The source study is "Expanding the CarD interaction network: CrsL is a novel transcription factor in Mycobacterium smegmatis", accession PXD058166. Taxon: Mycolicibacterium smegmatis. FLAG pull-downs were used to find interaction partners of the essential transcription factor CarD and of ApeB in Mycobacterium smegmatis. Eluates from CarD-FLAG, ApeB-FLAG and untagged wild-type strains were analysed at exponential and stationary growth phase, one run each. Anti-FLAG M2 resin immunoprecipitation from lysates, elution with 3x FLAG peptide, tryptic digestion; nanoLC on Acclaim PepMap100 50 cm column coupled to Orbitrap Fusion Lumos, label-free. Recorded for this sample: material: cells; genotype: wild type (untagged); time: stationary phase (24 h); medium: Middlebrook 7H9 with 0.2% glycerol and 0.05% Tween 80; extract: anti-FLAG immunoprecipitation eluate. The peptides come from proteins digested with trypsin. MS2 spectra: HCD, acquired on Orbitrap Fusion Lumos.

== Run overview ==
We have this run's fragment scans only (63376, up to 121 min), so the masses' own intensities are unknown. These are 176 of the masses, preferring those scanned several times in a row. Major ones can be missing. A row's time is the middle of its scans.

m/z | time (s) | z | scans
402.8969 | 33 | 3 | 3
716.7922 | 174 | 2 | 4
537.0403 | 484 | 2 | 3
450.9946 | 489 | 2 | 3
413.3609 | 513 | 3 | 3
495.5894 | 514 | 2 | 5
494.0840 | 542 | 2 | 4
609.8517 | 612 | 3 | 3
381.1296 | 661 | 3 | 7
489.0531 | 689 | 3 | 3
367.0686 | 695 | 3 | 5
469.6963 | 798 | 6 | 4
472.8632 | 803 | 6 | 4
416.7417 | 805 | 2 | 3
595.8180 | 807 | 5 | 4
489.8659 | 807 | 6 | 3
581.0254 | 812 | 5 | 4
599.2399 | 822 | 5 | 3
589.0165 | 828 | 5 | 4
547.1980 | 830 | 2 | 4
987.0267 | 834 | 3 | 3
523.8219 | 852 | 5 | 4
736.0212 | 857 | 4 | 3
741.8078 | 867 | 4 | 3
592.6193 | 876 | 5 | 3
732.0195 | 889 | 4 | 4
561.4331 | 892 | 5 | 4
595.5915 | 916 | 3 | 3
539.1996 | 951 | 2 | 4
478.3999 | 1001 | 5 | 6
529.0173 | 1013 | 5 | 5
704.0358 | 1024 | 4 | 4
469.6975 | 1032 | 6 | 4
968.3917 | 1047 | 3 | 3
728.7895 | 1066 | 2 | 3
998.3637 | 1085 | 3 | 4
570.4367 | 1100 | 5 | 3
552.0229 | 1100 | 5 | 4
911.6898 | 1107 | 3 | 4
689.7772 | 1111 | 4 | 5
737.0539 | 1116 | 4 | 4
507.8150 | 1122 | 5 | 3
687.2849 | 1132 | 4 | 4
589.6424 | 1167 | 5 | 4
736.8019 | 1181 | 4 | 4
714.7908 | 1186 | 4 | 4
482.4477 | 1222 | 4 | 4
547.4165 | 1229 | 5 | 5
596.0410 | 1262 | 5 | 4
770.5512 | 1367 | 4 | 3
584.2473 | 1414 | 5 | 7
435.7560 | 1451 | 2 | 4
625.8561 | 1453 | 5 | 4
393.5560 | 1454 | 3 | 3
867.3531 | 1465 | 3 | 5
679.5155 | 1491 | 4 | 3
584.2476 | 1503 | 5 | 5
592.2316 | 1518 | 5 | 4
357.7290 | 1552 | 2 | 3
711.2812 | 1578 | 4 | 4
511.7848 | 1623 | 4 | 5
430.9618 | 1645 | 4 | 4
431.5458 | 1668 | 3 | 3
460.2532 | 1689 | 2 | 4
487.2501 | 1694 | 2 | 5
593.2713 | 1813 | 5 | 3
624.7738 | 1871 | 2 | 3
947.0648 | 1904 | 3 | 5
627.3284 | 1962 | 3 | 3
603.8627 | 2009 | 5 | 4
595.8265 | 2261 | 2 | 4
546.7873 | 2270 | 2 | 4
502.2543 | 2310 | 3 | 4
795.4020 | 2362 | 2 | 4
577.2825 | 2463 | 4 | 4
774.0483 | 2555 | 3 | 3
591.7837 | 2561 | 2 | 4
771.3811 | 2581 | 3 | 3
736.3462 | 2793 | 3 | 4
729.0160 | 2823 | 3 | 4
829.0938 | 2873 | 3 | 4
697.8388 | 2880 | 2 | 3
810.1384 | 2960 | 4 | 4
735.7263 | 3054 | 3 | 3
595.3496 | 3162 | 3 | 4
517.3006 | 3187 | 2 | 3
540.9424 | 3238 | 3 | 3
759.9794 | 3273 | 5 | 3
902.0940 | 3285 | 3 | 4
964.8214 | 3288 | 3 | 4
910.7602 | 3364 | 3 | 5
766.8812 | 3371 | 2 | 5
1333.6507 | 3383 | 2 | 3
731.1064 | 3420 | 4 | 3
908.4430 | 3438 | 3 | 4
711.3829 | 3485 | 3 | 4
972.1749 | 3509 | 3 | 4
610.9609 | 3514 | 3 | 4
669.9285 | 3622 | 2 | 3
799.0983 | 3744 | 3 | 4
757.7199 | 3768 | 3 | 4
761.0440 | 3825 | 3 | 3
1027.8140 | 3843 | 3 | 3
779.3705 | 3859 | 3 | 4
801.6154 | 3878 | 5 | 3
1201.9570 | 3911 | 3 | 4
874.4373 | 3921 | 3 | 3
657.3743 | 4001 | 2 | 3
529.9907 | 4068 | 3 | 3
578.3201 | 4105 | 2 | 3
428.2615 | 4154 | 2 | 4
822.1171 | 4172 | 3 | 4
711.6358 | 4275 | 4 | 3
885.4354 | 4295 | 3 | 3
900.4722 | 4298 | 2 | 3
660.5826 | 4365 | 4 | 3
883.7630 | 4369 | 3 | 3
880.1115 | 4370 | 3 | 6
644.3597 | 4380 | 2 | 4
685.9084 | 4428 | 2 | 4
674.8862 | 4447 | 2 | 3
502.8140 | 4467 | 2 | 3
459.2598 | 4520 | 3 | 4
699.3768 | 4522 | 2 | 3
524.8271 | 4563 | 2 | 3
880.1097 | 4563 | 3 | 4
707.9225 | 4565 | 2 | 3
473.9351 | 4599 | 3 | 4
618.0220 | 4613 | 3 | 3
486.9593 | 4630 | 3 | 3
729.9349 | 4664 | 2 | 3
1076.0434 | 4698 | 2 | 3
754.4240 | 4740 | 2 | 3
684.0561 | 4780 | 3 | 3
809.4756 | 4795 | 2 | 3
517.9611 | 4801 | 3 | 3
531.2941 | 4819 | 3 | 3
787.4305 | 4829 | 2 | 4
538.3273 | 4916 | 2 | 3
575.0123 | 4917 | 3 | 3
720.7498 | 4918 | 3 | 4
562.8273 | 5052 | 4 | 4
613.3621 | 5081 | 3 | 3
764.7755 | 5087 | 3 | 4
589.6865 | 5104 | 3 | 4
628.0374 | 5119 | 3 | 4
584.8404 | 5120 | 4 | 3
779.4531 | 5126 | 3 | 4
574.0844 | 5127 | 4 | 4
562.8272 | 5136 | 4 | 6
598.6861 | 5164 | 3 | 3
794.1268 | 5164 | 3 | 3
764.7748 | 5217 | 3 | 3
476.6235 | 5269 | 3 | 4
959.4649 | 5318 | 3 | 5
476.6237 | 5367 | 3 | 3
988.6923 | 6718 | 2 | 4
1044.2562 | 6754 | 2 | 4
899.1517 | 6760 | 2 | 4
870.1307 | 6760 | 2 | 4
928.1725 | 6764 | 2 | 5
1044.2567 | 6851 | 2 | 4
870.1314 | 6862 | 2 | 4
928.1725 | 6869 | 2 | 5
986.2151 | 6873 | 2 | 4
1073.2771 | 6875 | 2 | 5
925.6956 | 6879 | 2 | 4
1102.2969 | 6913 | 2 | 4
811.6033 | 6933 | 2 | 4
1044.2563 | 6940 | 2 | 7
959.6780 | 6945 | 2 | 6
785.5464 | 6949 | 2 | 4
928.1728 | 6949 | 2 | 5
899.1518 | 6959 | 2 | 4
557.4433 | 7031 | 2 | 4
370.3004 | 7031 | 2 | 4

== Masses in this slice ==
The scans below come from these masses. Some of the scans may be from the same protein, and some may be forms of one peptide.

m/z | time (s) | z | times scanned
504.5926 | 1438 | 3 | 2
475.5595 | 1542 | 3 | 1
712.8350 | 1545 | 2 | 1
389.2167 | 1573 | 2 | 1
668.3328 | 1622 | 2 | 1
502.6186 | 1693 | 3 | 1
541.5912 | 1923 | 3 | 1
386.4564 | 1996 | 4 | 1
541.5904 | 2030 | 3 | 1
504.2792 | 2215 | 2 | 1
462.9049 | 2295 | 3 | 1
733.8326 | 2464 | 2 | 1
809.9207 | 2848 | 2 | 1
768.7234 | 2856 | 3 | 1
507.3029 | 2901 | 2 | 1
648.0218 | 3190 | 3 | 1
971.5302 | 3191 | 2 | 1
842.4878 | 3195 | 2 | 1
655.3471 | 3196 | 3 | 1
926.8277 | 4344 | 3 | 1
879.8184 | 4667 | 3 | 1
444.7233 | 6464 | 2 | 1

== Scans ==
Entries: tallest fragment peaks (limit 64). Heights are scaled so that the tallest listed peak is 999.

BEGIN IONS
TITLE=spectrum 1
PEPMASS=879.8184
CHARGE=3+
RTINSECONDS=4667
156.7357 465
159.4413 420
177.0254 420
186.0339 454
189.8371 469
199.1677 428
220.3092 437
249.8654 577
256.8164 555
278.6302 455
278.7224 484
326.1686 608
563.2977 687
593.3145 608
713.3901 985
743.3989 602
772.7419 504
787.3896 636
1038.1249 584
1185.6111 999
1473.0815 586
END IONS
Leading candidate: DPLKFDAPQLLTLPDIFPNGLANK
Match probability: 60%
Close rivals: none of these (confidence 40%)
Source protein: Decaprenylphosphoryl-beta-D-ribose oxidase (dprE1, A0R607), if the peptide is right
Peaks accounted for: 713.3901: y(7), 1185.6111: y(11), 593.3145: y(11)++, 326.1686: b(3), 787.3896: b(7), 563.2977: b(10)++

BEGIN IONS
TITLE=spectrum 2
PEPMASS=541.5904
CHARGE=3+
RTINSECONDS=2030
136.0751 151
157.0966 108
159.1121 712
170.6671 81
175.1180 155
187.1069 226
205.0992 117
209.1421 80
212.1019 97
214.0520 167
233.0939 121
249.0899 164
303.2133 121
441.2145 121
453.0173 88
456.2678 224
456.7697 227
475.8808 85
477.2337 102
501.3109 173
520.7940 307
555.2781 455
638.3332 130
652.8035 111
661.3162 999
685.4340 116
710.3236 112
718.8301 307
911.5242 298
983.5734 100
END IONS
Leading candidate: SVDPDGVFASDMARR
Match probability: 90%
Close rivals: none found
Source protein: Decaprenylphosphoryl-beta-D-ribose oxidase (dprE1, A0R607)
Peaks accounted for: 175.1180: y(1), 477.2337: y(8)++, 555.2781: y(10)++, 661.3162: y(12)++, 441.2145: y(12)+++, 718.8301: y(13)++, 187.1069: b(2), 652.8035: y(12)-NH3++, 710.3236: y(13)-NH3++, 159.1121: a(2), 157.0966: int. GV

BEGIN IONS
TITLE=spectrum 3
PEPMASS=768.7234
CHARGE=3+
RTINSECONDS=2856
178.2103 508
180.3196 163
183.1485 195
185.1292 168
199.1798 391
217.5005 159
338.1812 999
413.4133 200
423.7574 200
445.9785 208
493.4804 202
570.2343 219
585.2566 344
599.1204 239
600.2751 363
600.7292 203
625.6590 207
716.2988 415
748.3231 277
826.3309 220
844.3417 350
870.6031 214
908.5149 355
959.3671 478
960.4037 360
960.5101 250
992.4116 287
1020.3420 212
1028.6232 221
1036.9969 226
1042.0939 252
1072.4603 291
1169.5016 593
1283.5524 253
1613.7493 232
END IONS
Leading candidate: ILQKNPDVINPLDEDFDYR
Match probability: 90%
Close rivals: none found
Source protein: Catalase-peroxidase 1 (katG1, A0R609)
Peaks accounted for: 338.1812: y(2), 600.2751: y(4), 844.3417: y(6), 959.3671: y(7), 1072.4603: y(8), 1169.5016: y(9), 585.2566: y(9)++, 1283.5524: y(10), 908.5149: b(8), 826.3309: y(6)-H2O, 199.1798: a(2), 570.2343: int. PLDED

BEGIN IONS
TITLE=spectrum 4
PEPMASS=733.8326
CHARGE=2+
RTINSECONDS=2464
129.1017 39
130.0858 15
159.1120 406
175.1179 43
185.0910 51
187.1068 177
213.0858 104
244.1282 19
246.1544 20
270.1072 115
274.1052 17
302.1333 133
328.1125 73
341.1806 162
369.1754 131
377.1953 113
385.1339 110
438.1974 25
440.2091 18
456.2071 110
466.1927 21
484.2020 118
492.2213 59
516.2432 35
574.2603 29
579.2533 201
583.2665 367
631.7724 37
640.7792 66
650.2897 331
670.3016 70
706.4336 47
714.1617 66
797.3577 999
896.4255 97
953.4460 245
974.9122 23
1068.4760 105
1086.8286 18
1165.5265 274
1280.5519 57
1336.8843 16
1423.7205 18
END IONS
Relative to scan 2, this peptide measures about 156.10 Da lighter. Shared peaks include that scan's b(2) and y(1). Shifted by that mass, divided by the ion's charge: that scan's y(12)++ to 583.2665 (y(11)++ here), y(13)++ to 640.7792 (y(12)++ here).
Leading candidate: SVDPDGVFASDMAR
Match probability: 99%
Close rivals: none found
Source protein: Decaprenylphosphoryl-beta-D-ribose oxidase (dprE1, A0R607)
Peaks accounted for: 175.1179: y(1), 246.1544: y(2), 377.1953: y(3), 492.2213: y(4), 579.2533: y(5), 650.2897: y(6), 797.3577: y(7), 896.4255: y(8), 953.4460: y(9), 1068.4760: y(10), 1165.5265: y(11), 583.2665: y(11)++, 1280.5519: y(12), 640.7792: y(12)++, 187.1068: b(2), 302.1333: b(3), 670.3016: b(7), 574.2603: y(11)-H2O++, 631.7724: y(12)-H2O++, 159.1120: a(2), 185.0910: int. DP-CO, 213.0858: int. DP, 270.1072: int. PDG, 328.1125: int. DPD, 369.1754: int. PDGV, 385.1339: int. DPDG, 516.2432: int. PDGVF

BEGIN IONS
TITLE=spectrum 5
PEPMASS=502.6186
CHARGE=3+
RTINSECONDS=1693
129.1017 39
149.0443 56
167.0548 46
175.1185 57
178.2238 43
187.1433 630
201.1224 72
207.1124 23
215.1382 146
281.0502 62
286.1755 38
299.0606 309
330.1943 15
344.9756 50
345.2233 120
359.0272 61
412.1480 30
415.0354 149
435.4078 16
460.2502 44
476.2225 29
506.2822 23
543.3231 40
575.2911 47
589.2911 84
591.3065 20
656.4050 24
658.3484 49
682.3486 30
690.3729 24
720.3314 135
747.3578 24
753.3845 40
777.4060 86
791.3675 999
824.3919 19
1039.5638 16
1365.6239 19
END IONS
Leading candidate: LRPAEDAPITGPLR
Match probability: 90%
Close rivals: none found
Source protein: Conserved transmembrane protein (MSMEI_3378, I7G9L0)
Peaks accounted for: 175.1185: y(1), 543.3231: y(5), 656.4050: y(6), 682.3486: b(6), 753.3845: b(7)

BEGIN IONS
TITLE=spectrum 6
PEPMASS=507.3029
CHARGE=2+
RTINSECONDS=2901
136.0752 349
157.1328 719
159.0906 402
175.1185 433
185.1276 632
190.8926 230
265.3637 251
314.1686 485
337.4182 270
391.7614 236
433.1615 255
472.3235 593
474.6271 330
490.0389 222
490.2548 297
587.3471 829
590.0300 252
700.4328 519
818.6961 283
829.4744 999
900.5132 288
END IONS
Leading candidate: LAELDALIR
Match probability: 99%
Close rivals: none found
Source protein: Conserved transmembrane protein (MSMEI_3378, I7G9L0)
Peaks accounted for: 175.1185: y(1), 472.3235: y(4), 587.3471: y(5), 700.4328: y(6), 829.4744: y(7), 900.5132: y(8), 185.1276: b(2), 314.1686: b(3), 157.1328: a(2)

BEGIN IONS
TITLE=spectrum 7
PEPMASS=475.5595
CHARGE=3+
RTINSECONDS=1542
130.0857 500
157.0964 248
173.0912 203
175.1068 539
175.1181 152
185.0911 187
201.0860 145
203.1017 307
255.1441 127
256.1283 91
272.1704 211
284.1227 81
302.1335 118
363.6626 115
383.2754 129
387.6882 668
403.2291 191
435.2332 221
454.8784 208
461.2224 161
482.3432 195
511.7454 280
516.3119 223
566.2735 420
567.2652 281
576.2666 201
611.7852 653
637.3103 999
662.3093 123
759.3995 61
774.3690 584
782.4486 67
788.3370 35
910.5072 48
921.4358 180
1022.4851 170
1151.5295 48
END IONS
Leading candidate: TTAETFHAMYPR
Match probability: 99%
Close rivals: none found
Source protein: Decaprenylphosphoryl-beta-D-ribose oxidase (dprE1, A0R607)
Peaks accounted for: 175.1181: y(1), 272.1704: y(2), 435.2332: y(3), 566.2735: y(4), 637.3103: y(5), 774.3690: y(6), 387.6882: y(6)++, 921.4358: y(7), 461.2224: y(7)++, 1022.4851: y(8), 511.7454: y(8)++, 1151.5295: y(9), 576.2666: y(9)++, 611.7852: y(10)++, 662.3093: y(11)++, 203.1017: b(2), 255.1441: y(2)-NH3, 567.2652: y(9)-H2O++, 185.0911: b(2)-H2O, 256.1283: b(3)-H2O, 175.1068: a(2), 173.0912: int. TA, 201.0860: int. AE, 284.1227: int. TAE-H2O, 302.1335: int. TAE
Probably co-isolated: RIIVGQDQLVER, 3+, precursor 475.94. Ions: 383.2754: b(3), 403.2291: y(3), 482.3432: b(4), 516.3119: y(4), 759.3995: y(6), 782.4486: b(7), 910.5072: b(8)

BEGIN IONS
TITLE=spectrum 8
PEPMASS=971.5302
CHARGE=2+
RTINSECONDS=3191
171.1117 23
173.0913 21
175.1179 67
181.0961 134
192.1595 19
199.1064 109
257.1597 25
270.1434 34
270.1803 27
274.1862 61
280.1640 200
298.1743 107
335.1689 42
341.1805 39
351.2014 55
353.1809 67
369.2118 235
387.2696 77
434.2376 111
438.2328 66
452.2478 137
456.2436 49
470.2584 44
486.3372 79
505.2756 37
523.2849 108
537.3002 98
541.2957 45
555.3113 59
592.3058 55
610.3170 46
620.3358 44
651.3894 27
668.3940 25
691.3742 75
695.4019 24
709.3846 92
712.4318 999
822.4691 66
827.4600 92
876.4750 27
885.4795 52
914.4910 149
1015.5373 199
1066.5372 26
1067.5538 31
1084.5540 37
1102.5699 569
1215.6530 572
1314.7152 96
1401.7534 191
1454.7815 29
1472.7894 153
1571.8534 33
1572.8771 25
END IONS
Leading candidate: TAPTVASVLSTSDPEVIVR
Match probability: 99%
Close rivals: none found
Source protein: Decaprenylphosphoryl-beta-D-ribose oxidase (dprE1, A0R607)
Peaks accounted for: 175.1179: y(1), 274.1862: y(2), 387.2696: y(3), 486.3372: y(4), 712.4318: y(6), 827.4600: y(7), 914.4910: y(8), 1015.5373: y(9), 1102.5699: y(10), 1215.6530: y(11), 1314.7152: y(12), 1401.7534: y(13), 1472.7894: y(14), 1571.8534: y(15), 885.4795: y(17)++, 173.0913: b(2), 270.1434: b(3), 470.2584: b(5), 541.2957: b(6), 257.1597: y(2)-NH3, 695.4019: y(6)-NH3, 1084.5540: y(10)-H2O, 1454.7815: y(14)-H2O, 876.4750: y(17)-H2O++, 353.1809: b(4)-H2O, 452.2478: b(5)-H2O, 523.2849: b(6)-H2O, 610.3170: b(7)-H2O, 709.3846: b(8)-H2O, 822.4691: b(9)-H2O, 171.1117: int. VA, 181.0961: int. PT-H2O, 199.1064: int. PT, 280.1640: int. PTV-H2O, 298.1743: int. PTV, 369.2118: int. APTV, 456.2436: int. PTVAS, 555.3113: int. PTVASV

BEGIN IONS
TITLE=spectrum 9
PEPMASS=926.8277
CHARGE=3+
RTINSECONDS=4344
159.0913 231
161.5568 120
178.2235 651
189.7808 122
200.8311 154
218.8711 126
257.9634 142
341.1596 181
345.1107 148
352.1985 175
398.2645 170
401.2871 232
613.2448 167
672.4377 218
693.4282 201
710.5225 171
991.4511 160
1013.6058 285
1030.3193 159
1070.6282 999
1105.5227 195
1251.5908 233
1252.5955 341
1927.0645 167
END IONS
Leading candidate: HLTPAGPDSDLFWATVGGNGLTGIILR
Match probability: 90%
Close rivals: none found
Source protein: Decaprenylphosphoryl-beta-D-ribose oxidase (dprE1, A0R607)
Peaks accounted for: 401.2871: y(3), 672.4377: y(6), 1013.6058: y(10), 1070.6282: y(11), 352.1985: b(3), 991.4511: b(10), 1251.5908: b(12), 159.0913: immonium W, 1252.5955: b(12) M+1

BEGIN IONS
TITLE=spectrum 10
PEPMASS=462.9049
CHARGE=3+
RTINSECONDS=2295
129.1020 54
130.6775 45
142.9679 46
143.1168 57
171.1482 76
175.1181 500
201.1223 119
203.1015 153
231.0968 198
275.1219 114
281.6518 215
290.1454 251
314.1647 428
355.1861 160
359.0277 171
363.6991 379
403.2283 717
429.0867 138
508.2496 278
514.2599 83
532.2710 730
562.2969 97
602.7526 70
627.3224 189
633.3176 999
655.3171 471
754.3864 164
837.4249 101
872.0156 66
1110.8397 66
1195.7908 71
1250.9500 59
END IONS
Leading candidate: AGLHEFVTELDR
Match probability: 99%
Close rivals: none found
Source protein: Decaprenylphosphoryl-beta-D-ribose oxidase (dprE1, A0R607)
Peaks accounted for: 175.1181: y(1), 290.1454: y(2), 403.2283: y(3), 532.2710: y(4), 633.3176: y(5), 508.2496: b(5), 655.3171: b(6), 754.3864: b(7), 514.2599: y(4)-H2O, 837.4249: b(8)-H2O, 627.3224: a(6), 201.1223: int. VT, 203.1015: int. TE-CO, 231.0968: int. TE

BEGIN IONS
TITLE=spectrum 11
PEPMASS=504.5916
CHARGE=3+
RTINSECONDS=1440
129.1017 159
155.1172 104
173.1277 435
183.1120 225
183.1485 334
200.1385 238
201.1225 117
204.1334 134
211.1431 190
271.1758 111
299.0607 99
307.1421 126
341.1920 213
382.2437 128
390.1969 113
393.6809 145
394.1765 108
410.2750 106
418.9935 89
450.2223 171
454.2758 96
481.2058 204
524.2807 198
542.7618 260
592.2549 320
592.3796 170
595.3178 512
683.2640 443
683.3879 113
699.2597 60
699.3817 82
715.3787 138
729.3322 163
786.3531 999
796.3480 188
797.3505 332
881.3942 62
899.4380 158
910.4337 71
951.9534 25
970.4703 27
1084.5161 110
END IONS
Leading candidate: QVTVGGAIGC[+57.0215]DIHGK
Match probability: 99%
Close rivals: none found
Source protein: Decaprenylphosphoryl-beta-D-ribose oxidase (dprE1, A0R607)
Peaks accounted for: 204.1334: y(2), 341.1920: y(3), 454.2758: y(4), 729.3322: y(6), 786.3531: y(7), 393.6809: y(7)++, 899.4380: y(8), 450.2223: y(8)++, 970.4703: y(9), 1084.5161: y(11), 542.7618: y(11)++, 129.1017: y(1)-H2O, 524.2807: b(6)-H2O, 595.3178: b(7)-H2O, 200.1385: a(2), 173.1277: int. VT-CO, 183.1120: int. VT-H2O, 201.1225: int. VT

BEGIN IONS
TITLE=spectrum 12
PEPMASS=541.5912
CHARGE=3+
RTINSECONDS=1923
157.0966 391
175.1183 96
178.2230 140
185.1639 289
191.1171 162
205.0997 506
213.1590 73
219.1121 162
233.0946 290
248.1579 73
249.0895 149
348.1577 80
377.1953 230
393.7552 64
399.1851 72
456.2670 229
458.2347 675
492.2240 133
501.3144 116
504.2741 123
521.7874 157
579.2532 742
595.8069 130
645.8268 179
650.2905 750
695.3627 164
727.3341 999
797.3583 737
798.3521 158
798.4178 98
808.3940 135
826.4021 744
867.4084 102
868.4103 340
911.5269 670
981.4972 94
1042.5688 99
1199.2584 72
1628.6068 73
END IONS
Against scan 4, the neutral mass is about 156.10 Da heavier. Shared peaks include scan 4's y(1), y(3), y(4), y(5), y(6) and y(7). Moved by the same mass: scan 4's b(3) to 458.2347 (b(4) here), b(7) to 826.4021 (b(8) here).
Leading candidate: RSVDPDGVFASDMAR
Match probability: 99%
Close rivals: none found
Source protein: Decaprenylphosphoryl-beta-D-ribose oxidase (dprE1, A0R607)
Peaks accounted for: 175.1183: y(1), 377.1953: y(3), 492.2240: y(4), 579.2532: y(5), 650.2905: y(6), 797.3583: y(7), 399.1851: y(7)++, 458.2347: b(4), 727.3341: b(7), 826.4021: b(8), 808.3940: b(8)-H2O, 157.0966: int. GV, 191.1171: int. FA-CO, 219.1121: int. FA

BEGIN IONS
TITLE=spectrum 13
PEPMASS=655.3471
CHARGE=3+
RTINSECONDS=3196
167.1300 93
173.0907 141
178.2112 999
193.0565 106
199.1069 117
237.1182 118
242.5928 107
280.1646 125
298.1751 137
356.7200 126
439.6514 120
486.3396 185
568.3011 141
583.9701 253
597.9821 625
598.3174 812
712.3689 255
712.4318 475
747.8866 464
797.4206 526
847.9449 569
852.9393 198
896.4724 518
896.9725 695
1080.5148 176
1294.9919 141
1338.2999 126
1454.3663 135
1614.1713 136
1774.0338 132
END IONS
Leading candidate: TAPTVASVLSTSDPEVIVR, carrying a sodium ion in place of a proton (+21.982 Da) at an undetermined site
Match probability: 40%
Close rivals: none of these (confidence 60%)
Source protein: Decaprenylphosphoryl-beta-D-ribose oxidase (dprE1, A0R607), if the peptide is right
Peaks accounted for: 486.3396: y(4), 712.4318: y(6), 356.7200: y(6)++, 712.3689: y(13)++, 747.8866: y(14)++, 797.4206: y(15)++, 847.9449: y(16)++, 896.4724: y(17)++, 597.9821: y(17)+++, 173.0907: b(2), 280.1646: int. PTV-H2O, 298.1751: int. PTV, 598.3174: y(17)+++ M+1, 896.9725: y(17)++ M+1

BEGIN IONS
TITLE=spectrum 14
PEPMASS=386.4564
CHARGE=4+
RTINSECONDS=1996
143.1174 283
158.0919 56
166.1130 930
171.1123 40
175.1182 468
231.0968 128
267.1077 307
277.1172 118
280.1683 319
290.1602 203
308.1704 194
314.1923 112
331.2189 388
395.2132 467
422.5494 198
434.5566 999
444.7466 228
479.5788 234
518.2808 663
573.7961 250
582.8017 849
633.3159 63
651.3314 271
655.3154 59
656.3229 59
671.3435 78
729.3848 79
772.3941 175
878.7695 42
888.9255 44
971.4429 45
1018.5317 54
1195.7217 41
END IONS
Leading candidate: AGLHEFVTELDRR
Match probability: 99%
Close rivals: none found
Source protein: Decaprenylphosphoryl-beta-D-ribose oxidase (dprE1, A0R607)
Peaks accounted for: 175.1182: y(1), 331.2189: y(2), 166.1130: y(2)++, 280.1683: y(4)++, 395.2132: y(6)++, 444.7466: y(7)++, 518.2808: y(8)++, 582.8017: y(9)++, 651.3314: y(10)++, 434.5566: y(10)+++, 655.3154: b(6), 158.0919: y(1)-NH3, 314.1923: y(2)-NH3, 671.3435: y(5)-NH3, 772.3941: y(6)-NH3, 1018.5317: y(8)-NH3, 573.7961: y(9)-H2O++, 143.1174: int. GL-CO, 171.1123: int. GL, 231.0968: int. TE, 267.1077: int. HE, 277.1172: int. EF, 308.1704: int. GLH

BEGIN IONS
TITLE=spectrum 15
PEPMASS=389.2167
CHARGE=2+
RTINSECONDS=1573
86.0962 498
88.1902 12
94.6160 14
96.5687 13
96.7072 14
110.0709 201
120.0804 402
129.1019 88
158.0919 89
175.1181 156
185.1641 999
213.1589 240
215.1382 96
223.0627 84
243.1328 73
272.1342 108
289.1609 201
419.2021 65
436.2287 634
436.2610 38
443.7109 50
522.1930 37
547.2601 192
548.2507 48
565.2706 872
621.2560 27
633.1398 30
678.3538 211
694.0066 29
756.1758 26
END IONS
Leading candidate: VLEFGGR
Match probability: 90%
Close rivals: none found
Source protein: Decaprenylphosphoryl-beta-D-ribose oxidase (dprE1, A0R607)
Peaks accounted for: 175.1181: y(1), 289.1609: y(3), 436.2287: y(4), 565.2706: y(5), 678.3538: y(6), 213.1589: b(2), 158.0919: y(1)-NH3, 272.1342: y(3)-NH3, 419.2021: y(4)-NH3, 547.2601: y(5)-H2O, 185.1641: a(2), 215.1382: int. LE-CO, 243.1328: int. LE, 86.0962: immonium L/I, 120.0804: immonium F

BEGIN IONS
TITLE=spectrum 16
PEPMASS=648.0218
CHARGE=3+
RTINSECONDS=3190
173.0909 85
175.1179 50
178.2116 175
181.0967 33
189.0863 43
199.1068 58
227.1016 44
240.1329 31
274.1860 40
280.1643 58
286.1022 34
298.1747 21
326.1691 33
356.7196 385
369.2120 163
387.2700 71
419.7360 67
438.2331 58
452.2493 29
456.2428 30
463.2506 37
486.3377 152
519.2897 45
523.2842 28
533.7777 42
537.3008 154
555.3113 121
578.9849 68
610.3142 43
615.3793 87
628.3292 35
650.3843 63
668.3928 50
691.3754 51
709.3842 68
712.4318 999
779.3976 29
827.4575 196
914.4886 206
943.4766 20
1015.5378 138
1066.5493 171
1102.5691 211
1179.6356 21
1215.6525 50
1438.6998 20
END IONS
Same neutral mass as scan 8, at another charge and at about the same time. Recurring here: that scan's y(3), y(4), y(6), y(7), y(8), y(9), y(10) and y(11).
Leading candidate: TAPTVASVLSTSDPEVIVR
Match probability: 99%
Close rivals: none found
Source protein: Decaprenylphosphoryl-beta-D-ribose oxidase (dprE1, A0R607)
Peaks accounted for: 175.1179: y(1), 274.1860: y(2), 387.2700: y(3), 486.3377: y(4), 615.3793: y(5), 712.4318: y(6), 356.7196: y(6)++, 827.4575: y(7), 914.4886: y(8), 1015.5378: y(9), 1102.5691: y(10), 1215.6525: y(11), 173.0909: b(2), 628.3292: b(7), 452.2493: b(5)-H2O, 523.2842: b(6)-H2O, 610.3142: b(7)-H2O, 709.3842: b(8)-H2O, 1438.6998: b(15)-H2O, 181.0967: int. PT-H2O, 189.0863: int. ST, 199.1068: int. PT, 227.1016: int. PE, 280.1643: int. PTV-H2O, 298.1747: int. PTV, 326.1691: int. PEV, 369.2120: int. APTV, 456.2428: int. PTVAS, 555.3113: int. PTVASV

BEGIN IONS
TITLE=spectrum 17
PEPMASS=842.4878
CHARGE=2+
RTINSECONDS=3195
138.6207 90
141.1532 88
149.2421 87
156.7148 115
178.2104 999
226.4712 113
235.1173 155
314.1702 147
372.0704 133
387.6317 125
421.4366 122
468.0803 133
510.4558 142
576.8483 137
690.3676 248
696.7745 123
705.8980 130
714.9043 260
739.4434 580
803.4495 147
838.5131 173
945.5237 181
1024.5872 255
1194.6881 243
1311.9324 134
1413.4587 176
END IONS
Leading candidate: AALPHGLWVPVLPGTR
Match probability: 90%
Close rivals: none found
Source protein: Decaprenylphosphoryl-beta-D-ribose oxidase (dprE1, A0R607)
Peaks accounted for: 739.4434: y(7), 838.5131: y(8), 1024.5872: y(9), 1194.6881: y(11), 714.9043: y(13)++, 945.5237: b(9), 705.8980: y(13)-H2O++, 690.3676: int. PHGLWV

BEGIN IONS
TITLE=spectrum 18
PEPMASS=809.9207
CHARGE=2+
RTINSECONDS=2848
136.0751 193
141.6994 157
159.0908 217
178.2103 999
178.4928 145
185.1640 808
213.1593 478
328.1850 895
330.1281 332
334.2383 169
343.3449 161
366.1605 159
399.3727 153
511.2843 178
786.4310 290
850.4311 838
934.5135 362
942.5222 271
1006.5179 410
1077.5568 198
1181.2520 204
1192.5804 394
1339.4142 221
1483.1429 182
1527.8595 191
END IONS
Leading candidate: LVDVDAGVSLDQLM[+15.9949]K
Match probability: 90%
Close rivals: none found
Source protein: Decaprenylphosphoryl-beta-D-ribose oxidase (dprE1, A0R607)
Peaks accounted for: 850.4311: y(7), 1006.5179: y(9), 1077.5568: y(10), 1192.5804: y(11), 213.1593: b(2), 328.1850: b(3), 786.4310: y(7)-CH4SO, 942.5222: y(9)-CH4SO, 185.1640: a(2), 330.1281: int. DVD

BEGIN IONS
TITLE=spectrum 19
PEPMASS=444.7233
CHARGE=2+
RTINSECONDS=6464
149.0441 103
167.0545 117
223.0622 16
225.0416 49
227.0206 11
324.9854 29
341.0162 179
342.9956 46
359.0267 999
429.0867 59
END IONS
Leading candidate: unassigned

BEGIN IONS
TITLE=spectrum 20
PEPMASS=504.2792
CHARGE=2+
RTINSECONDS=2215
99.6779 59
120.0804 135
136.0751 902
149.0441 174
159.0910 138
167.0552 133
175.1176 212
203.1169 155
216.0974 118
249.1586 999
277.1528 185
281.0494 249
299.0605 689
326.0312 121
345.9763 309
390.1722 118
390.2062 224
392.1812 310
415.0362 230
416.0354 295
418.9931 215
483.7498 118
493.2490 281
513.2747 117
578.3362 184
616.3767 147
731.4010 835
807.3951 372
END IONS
Leading candidate: YLDIITNR
Match probability: 95%
Close rivals: none found
Source protein: Secreted protein (MSMEI_0214, I7F4Z8)
Peaks accounted for: 175.1176: y(1), 390.2062: y(3), 616.3767: y(5), 731.4010: y(6), 277.1528: b(2), 392.1812: b(3), 249.1586: a(2), 216.0974: int. TN, 136.0751: immonium Y

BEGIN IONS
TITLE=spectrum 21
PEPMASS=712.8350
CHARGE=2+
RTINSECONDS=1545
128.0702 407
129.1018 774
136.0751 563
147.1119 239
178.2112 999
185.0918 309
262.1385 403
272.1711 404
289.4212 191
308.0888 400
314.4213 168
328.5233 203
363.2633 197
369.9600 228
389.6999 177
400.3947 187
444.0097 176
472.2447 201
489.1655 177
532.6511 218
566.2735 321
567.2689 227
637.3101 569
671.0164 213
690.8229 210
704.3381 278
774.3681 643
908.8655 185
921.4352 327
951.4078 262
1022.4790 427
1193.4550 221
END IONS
The same neutral mass as scan 7, at another charge and at about the same time. The peaks in common include scan 7's y(2), y(4), y(5), y(6), y(7) and y(8).
Leading candidate: TTAETFHAMYPR
Match probability: 99%
Close rivals: none found
Source protein: Decaprenylphosphoryl-beta-D-ribose oxidase (dprE1, A0R607)
Peaks accounted for: 272.1711: y(2), 566.2735: y(4), 637.3101: y(5), 774.3681: y(6), 921.4352: y(7), 1022.4790: y(8), 185.0918: b(2)-H2O, 136.0751: immonium Y

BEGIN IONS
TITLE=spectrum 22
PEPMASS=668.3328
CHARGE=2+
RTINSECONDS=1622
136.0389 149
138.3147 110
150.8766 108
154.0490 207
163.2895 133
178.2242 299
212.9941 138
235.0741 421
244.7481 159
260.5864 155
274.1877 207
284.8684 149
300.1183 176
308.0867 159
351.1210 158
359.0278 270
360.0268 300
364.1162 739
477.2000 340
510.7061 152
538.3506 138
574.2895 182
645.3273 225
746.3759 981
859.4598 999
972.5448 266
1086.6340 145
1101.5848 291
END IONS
Leading candidate: SM[+15.9949]ELLTANGEVR
Match probability: 99%
Close rivals: none found
Source protein: Decaprenylphosphoryl-beta-D-ribose oxidase (dprE1, A0R607)
Peaks accounted for: 274.1877: y(2), 574.2895: y(5), 645.3273: y(6), 746.3759: y(7), 859.4598: y(8), 972.5448: y(9), 1101.5848: y(10), 235.0741: b(2), 364.1162: b(3), 477.2000: b(4), 300.1183: b(3)-CH4SO

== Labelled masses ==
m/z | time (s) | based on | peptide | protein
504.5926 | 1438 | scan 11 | QVTVGGAIGC[+57.0215]DIHGK | dprE1
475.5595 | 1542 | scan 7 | TTAETFHAMYPR | dprE1
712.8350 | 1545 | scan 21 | TTAETFHAMYPR | dprE1
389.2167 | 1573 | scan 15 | VLEFGGR | dprE1
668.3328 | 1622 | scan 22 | SM[+15.9949]ELLTANGEVR | dprE1
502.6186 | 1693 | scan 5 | LRPAEDAPITGPLR | Conserved transmembrane protein (I7G9L0)
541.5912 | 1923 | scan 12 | RSVDPDGVFASDMAR | dprE1
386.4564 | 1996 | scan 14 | AGLHEFVTELDRR | dprE1
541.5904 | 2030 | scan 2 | SVDPDGVFASDMARR | dprE1
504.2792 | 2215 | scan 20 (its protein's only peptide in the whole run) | YLDIITNR | Secreted protein (I7F4Z8) (rests on one peptide)
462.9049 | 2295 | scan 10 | AGLHEFVTELDR | dprE1
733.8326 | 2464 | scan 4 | SVDPDGVFASDMAR | dprE1
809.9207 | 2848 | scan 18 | LVDVDAGVSLDQLM[+15.9949]K | dprE1
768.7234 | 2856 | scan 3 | ILQKNPDVINPLDEDFDYR | katG1
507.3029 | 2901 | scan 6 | LAELDALIR | Conserved transmembrane protein (I7G9L0)
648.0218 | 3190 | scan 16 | TAPTVASVLSTSDPEVIVR | dprE1
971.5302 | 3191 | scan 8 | TAPTVASVLSTSDPEVIVR | dprE1
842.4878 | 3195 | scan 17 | AALPHGLWVPVLPGTR | dprE1
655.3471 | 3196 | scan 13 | TAPTVASVLSTSDPEVIVR plus a sodium ion in place of a proton (+21.982 Da), site not determined (only a guess) | dprE1, if the peptide is right
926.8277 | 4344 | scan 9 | HLTPAGPDSDLFWATVGGNGLTGIILR | dprE1
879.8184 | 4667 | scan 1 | DPLKFDAPQLLTLPDIFPNGLANK (uncertain) | dprE1, if the peptide is right
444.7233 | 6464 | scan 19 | unassigned | -

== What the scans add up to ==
- Scans 2, 4, 7, 8, 9, 10, 11, 12, 14, 15, 16, 17, 18, 21 and 22: 13 peptides of Decaprenylphosphoryl-beta-D-ribose oxidase (dprE1, A0R607). These scans cover residues 19-37, 88-133, 147-185, 393-412, 421-432 and 441-456 of its 460 residues. Scans 1 and 13 may belong here too.
- Scans 5 and 6: 2 peptides of Conserved transmembrane protein (MSMEI_3378, I7G9L0). These scans cover residues 124-132 and 483-496 of its 527 residues.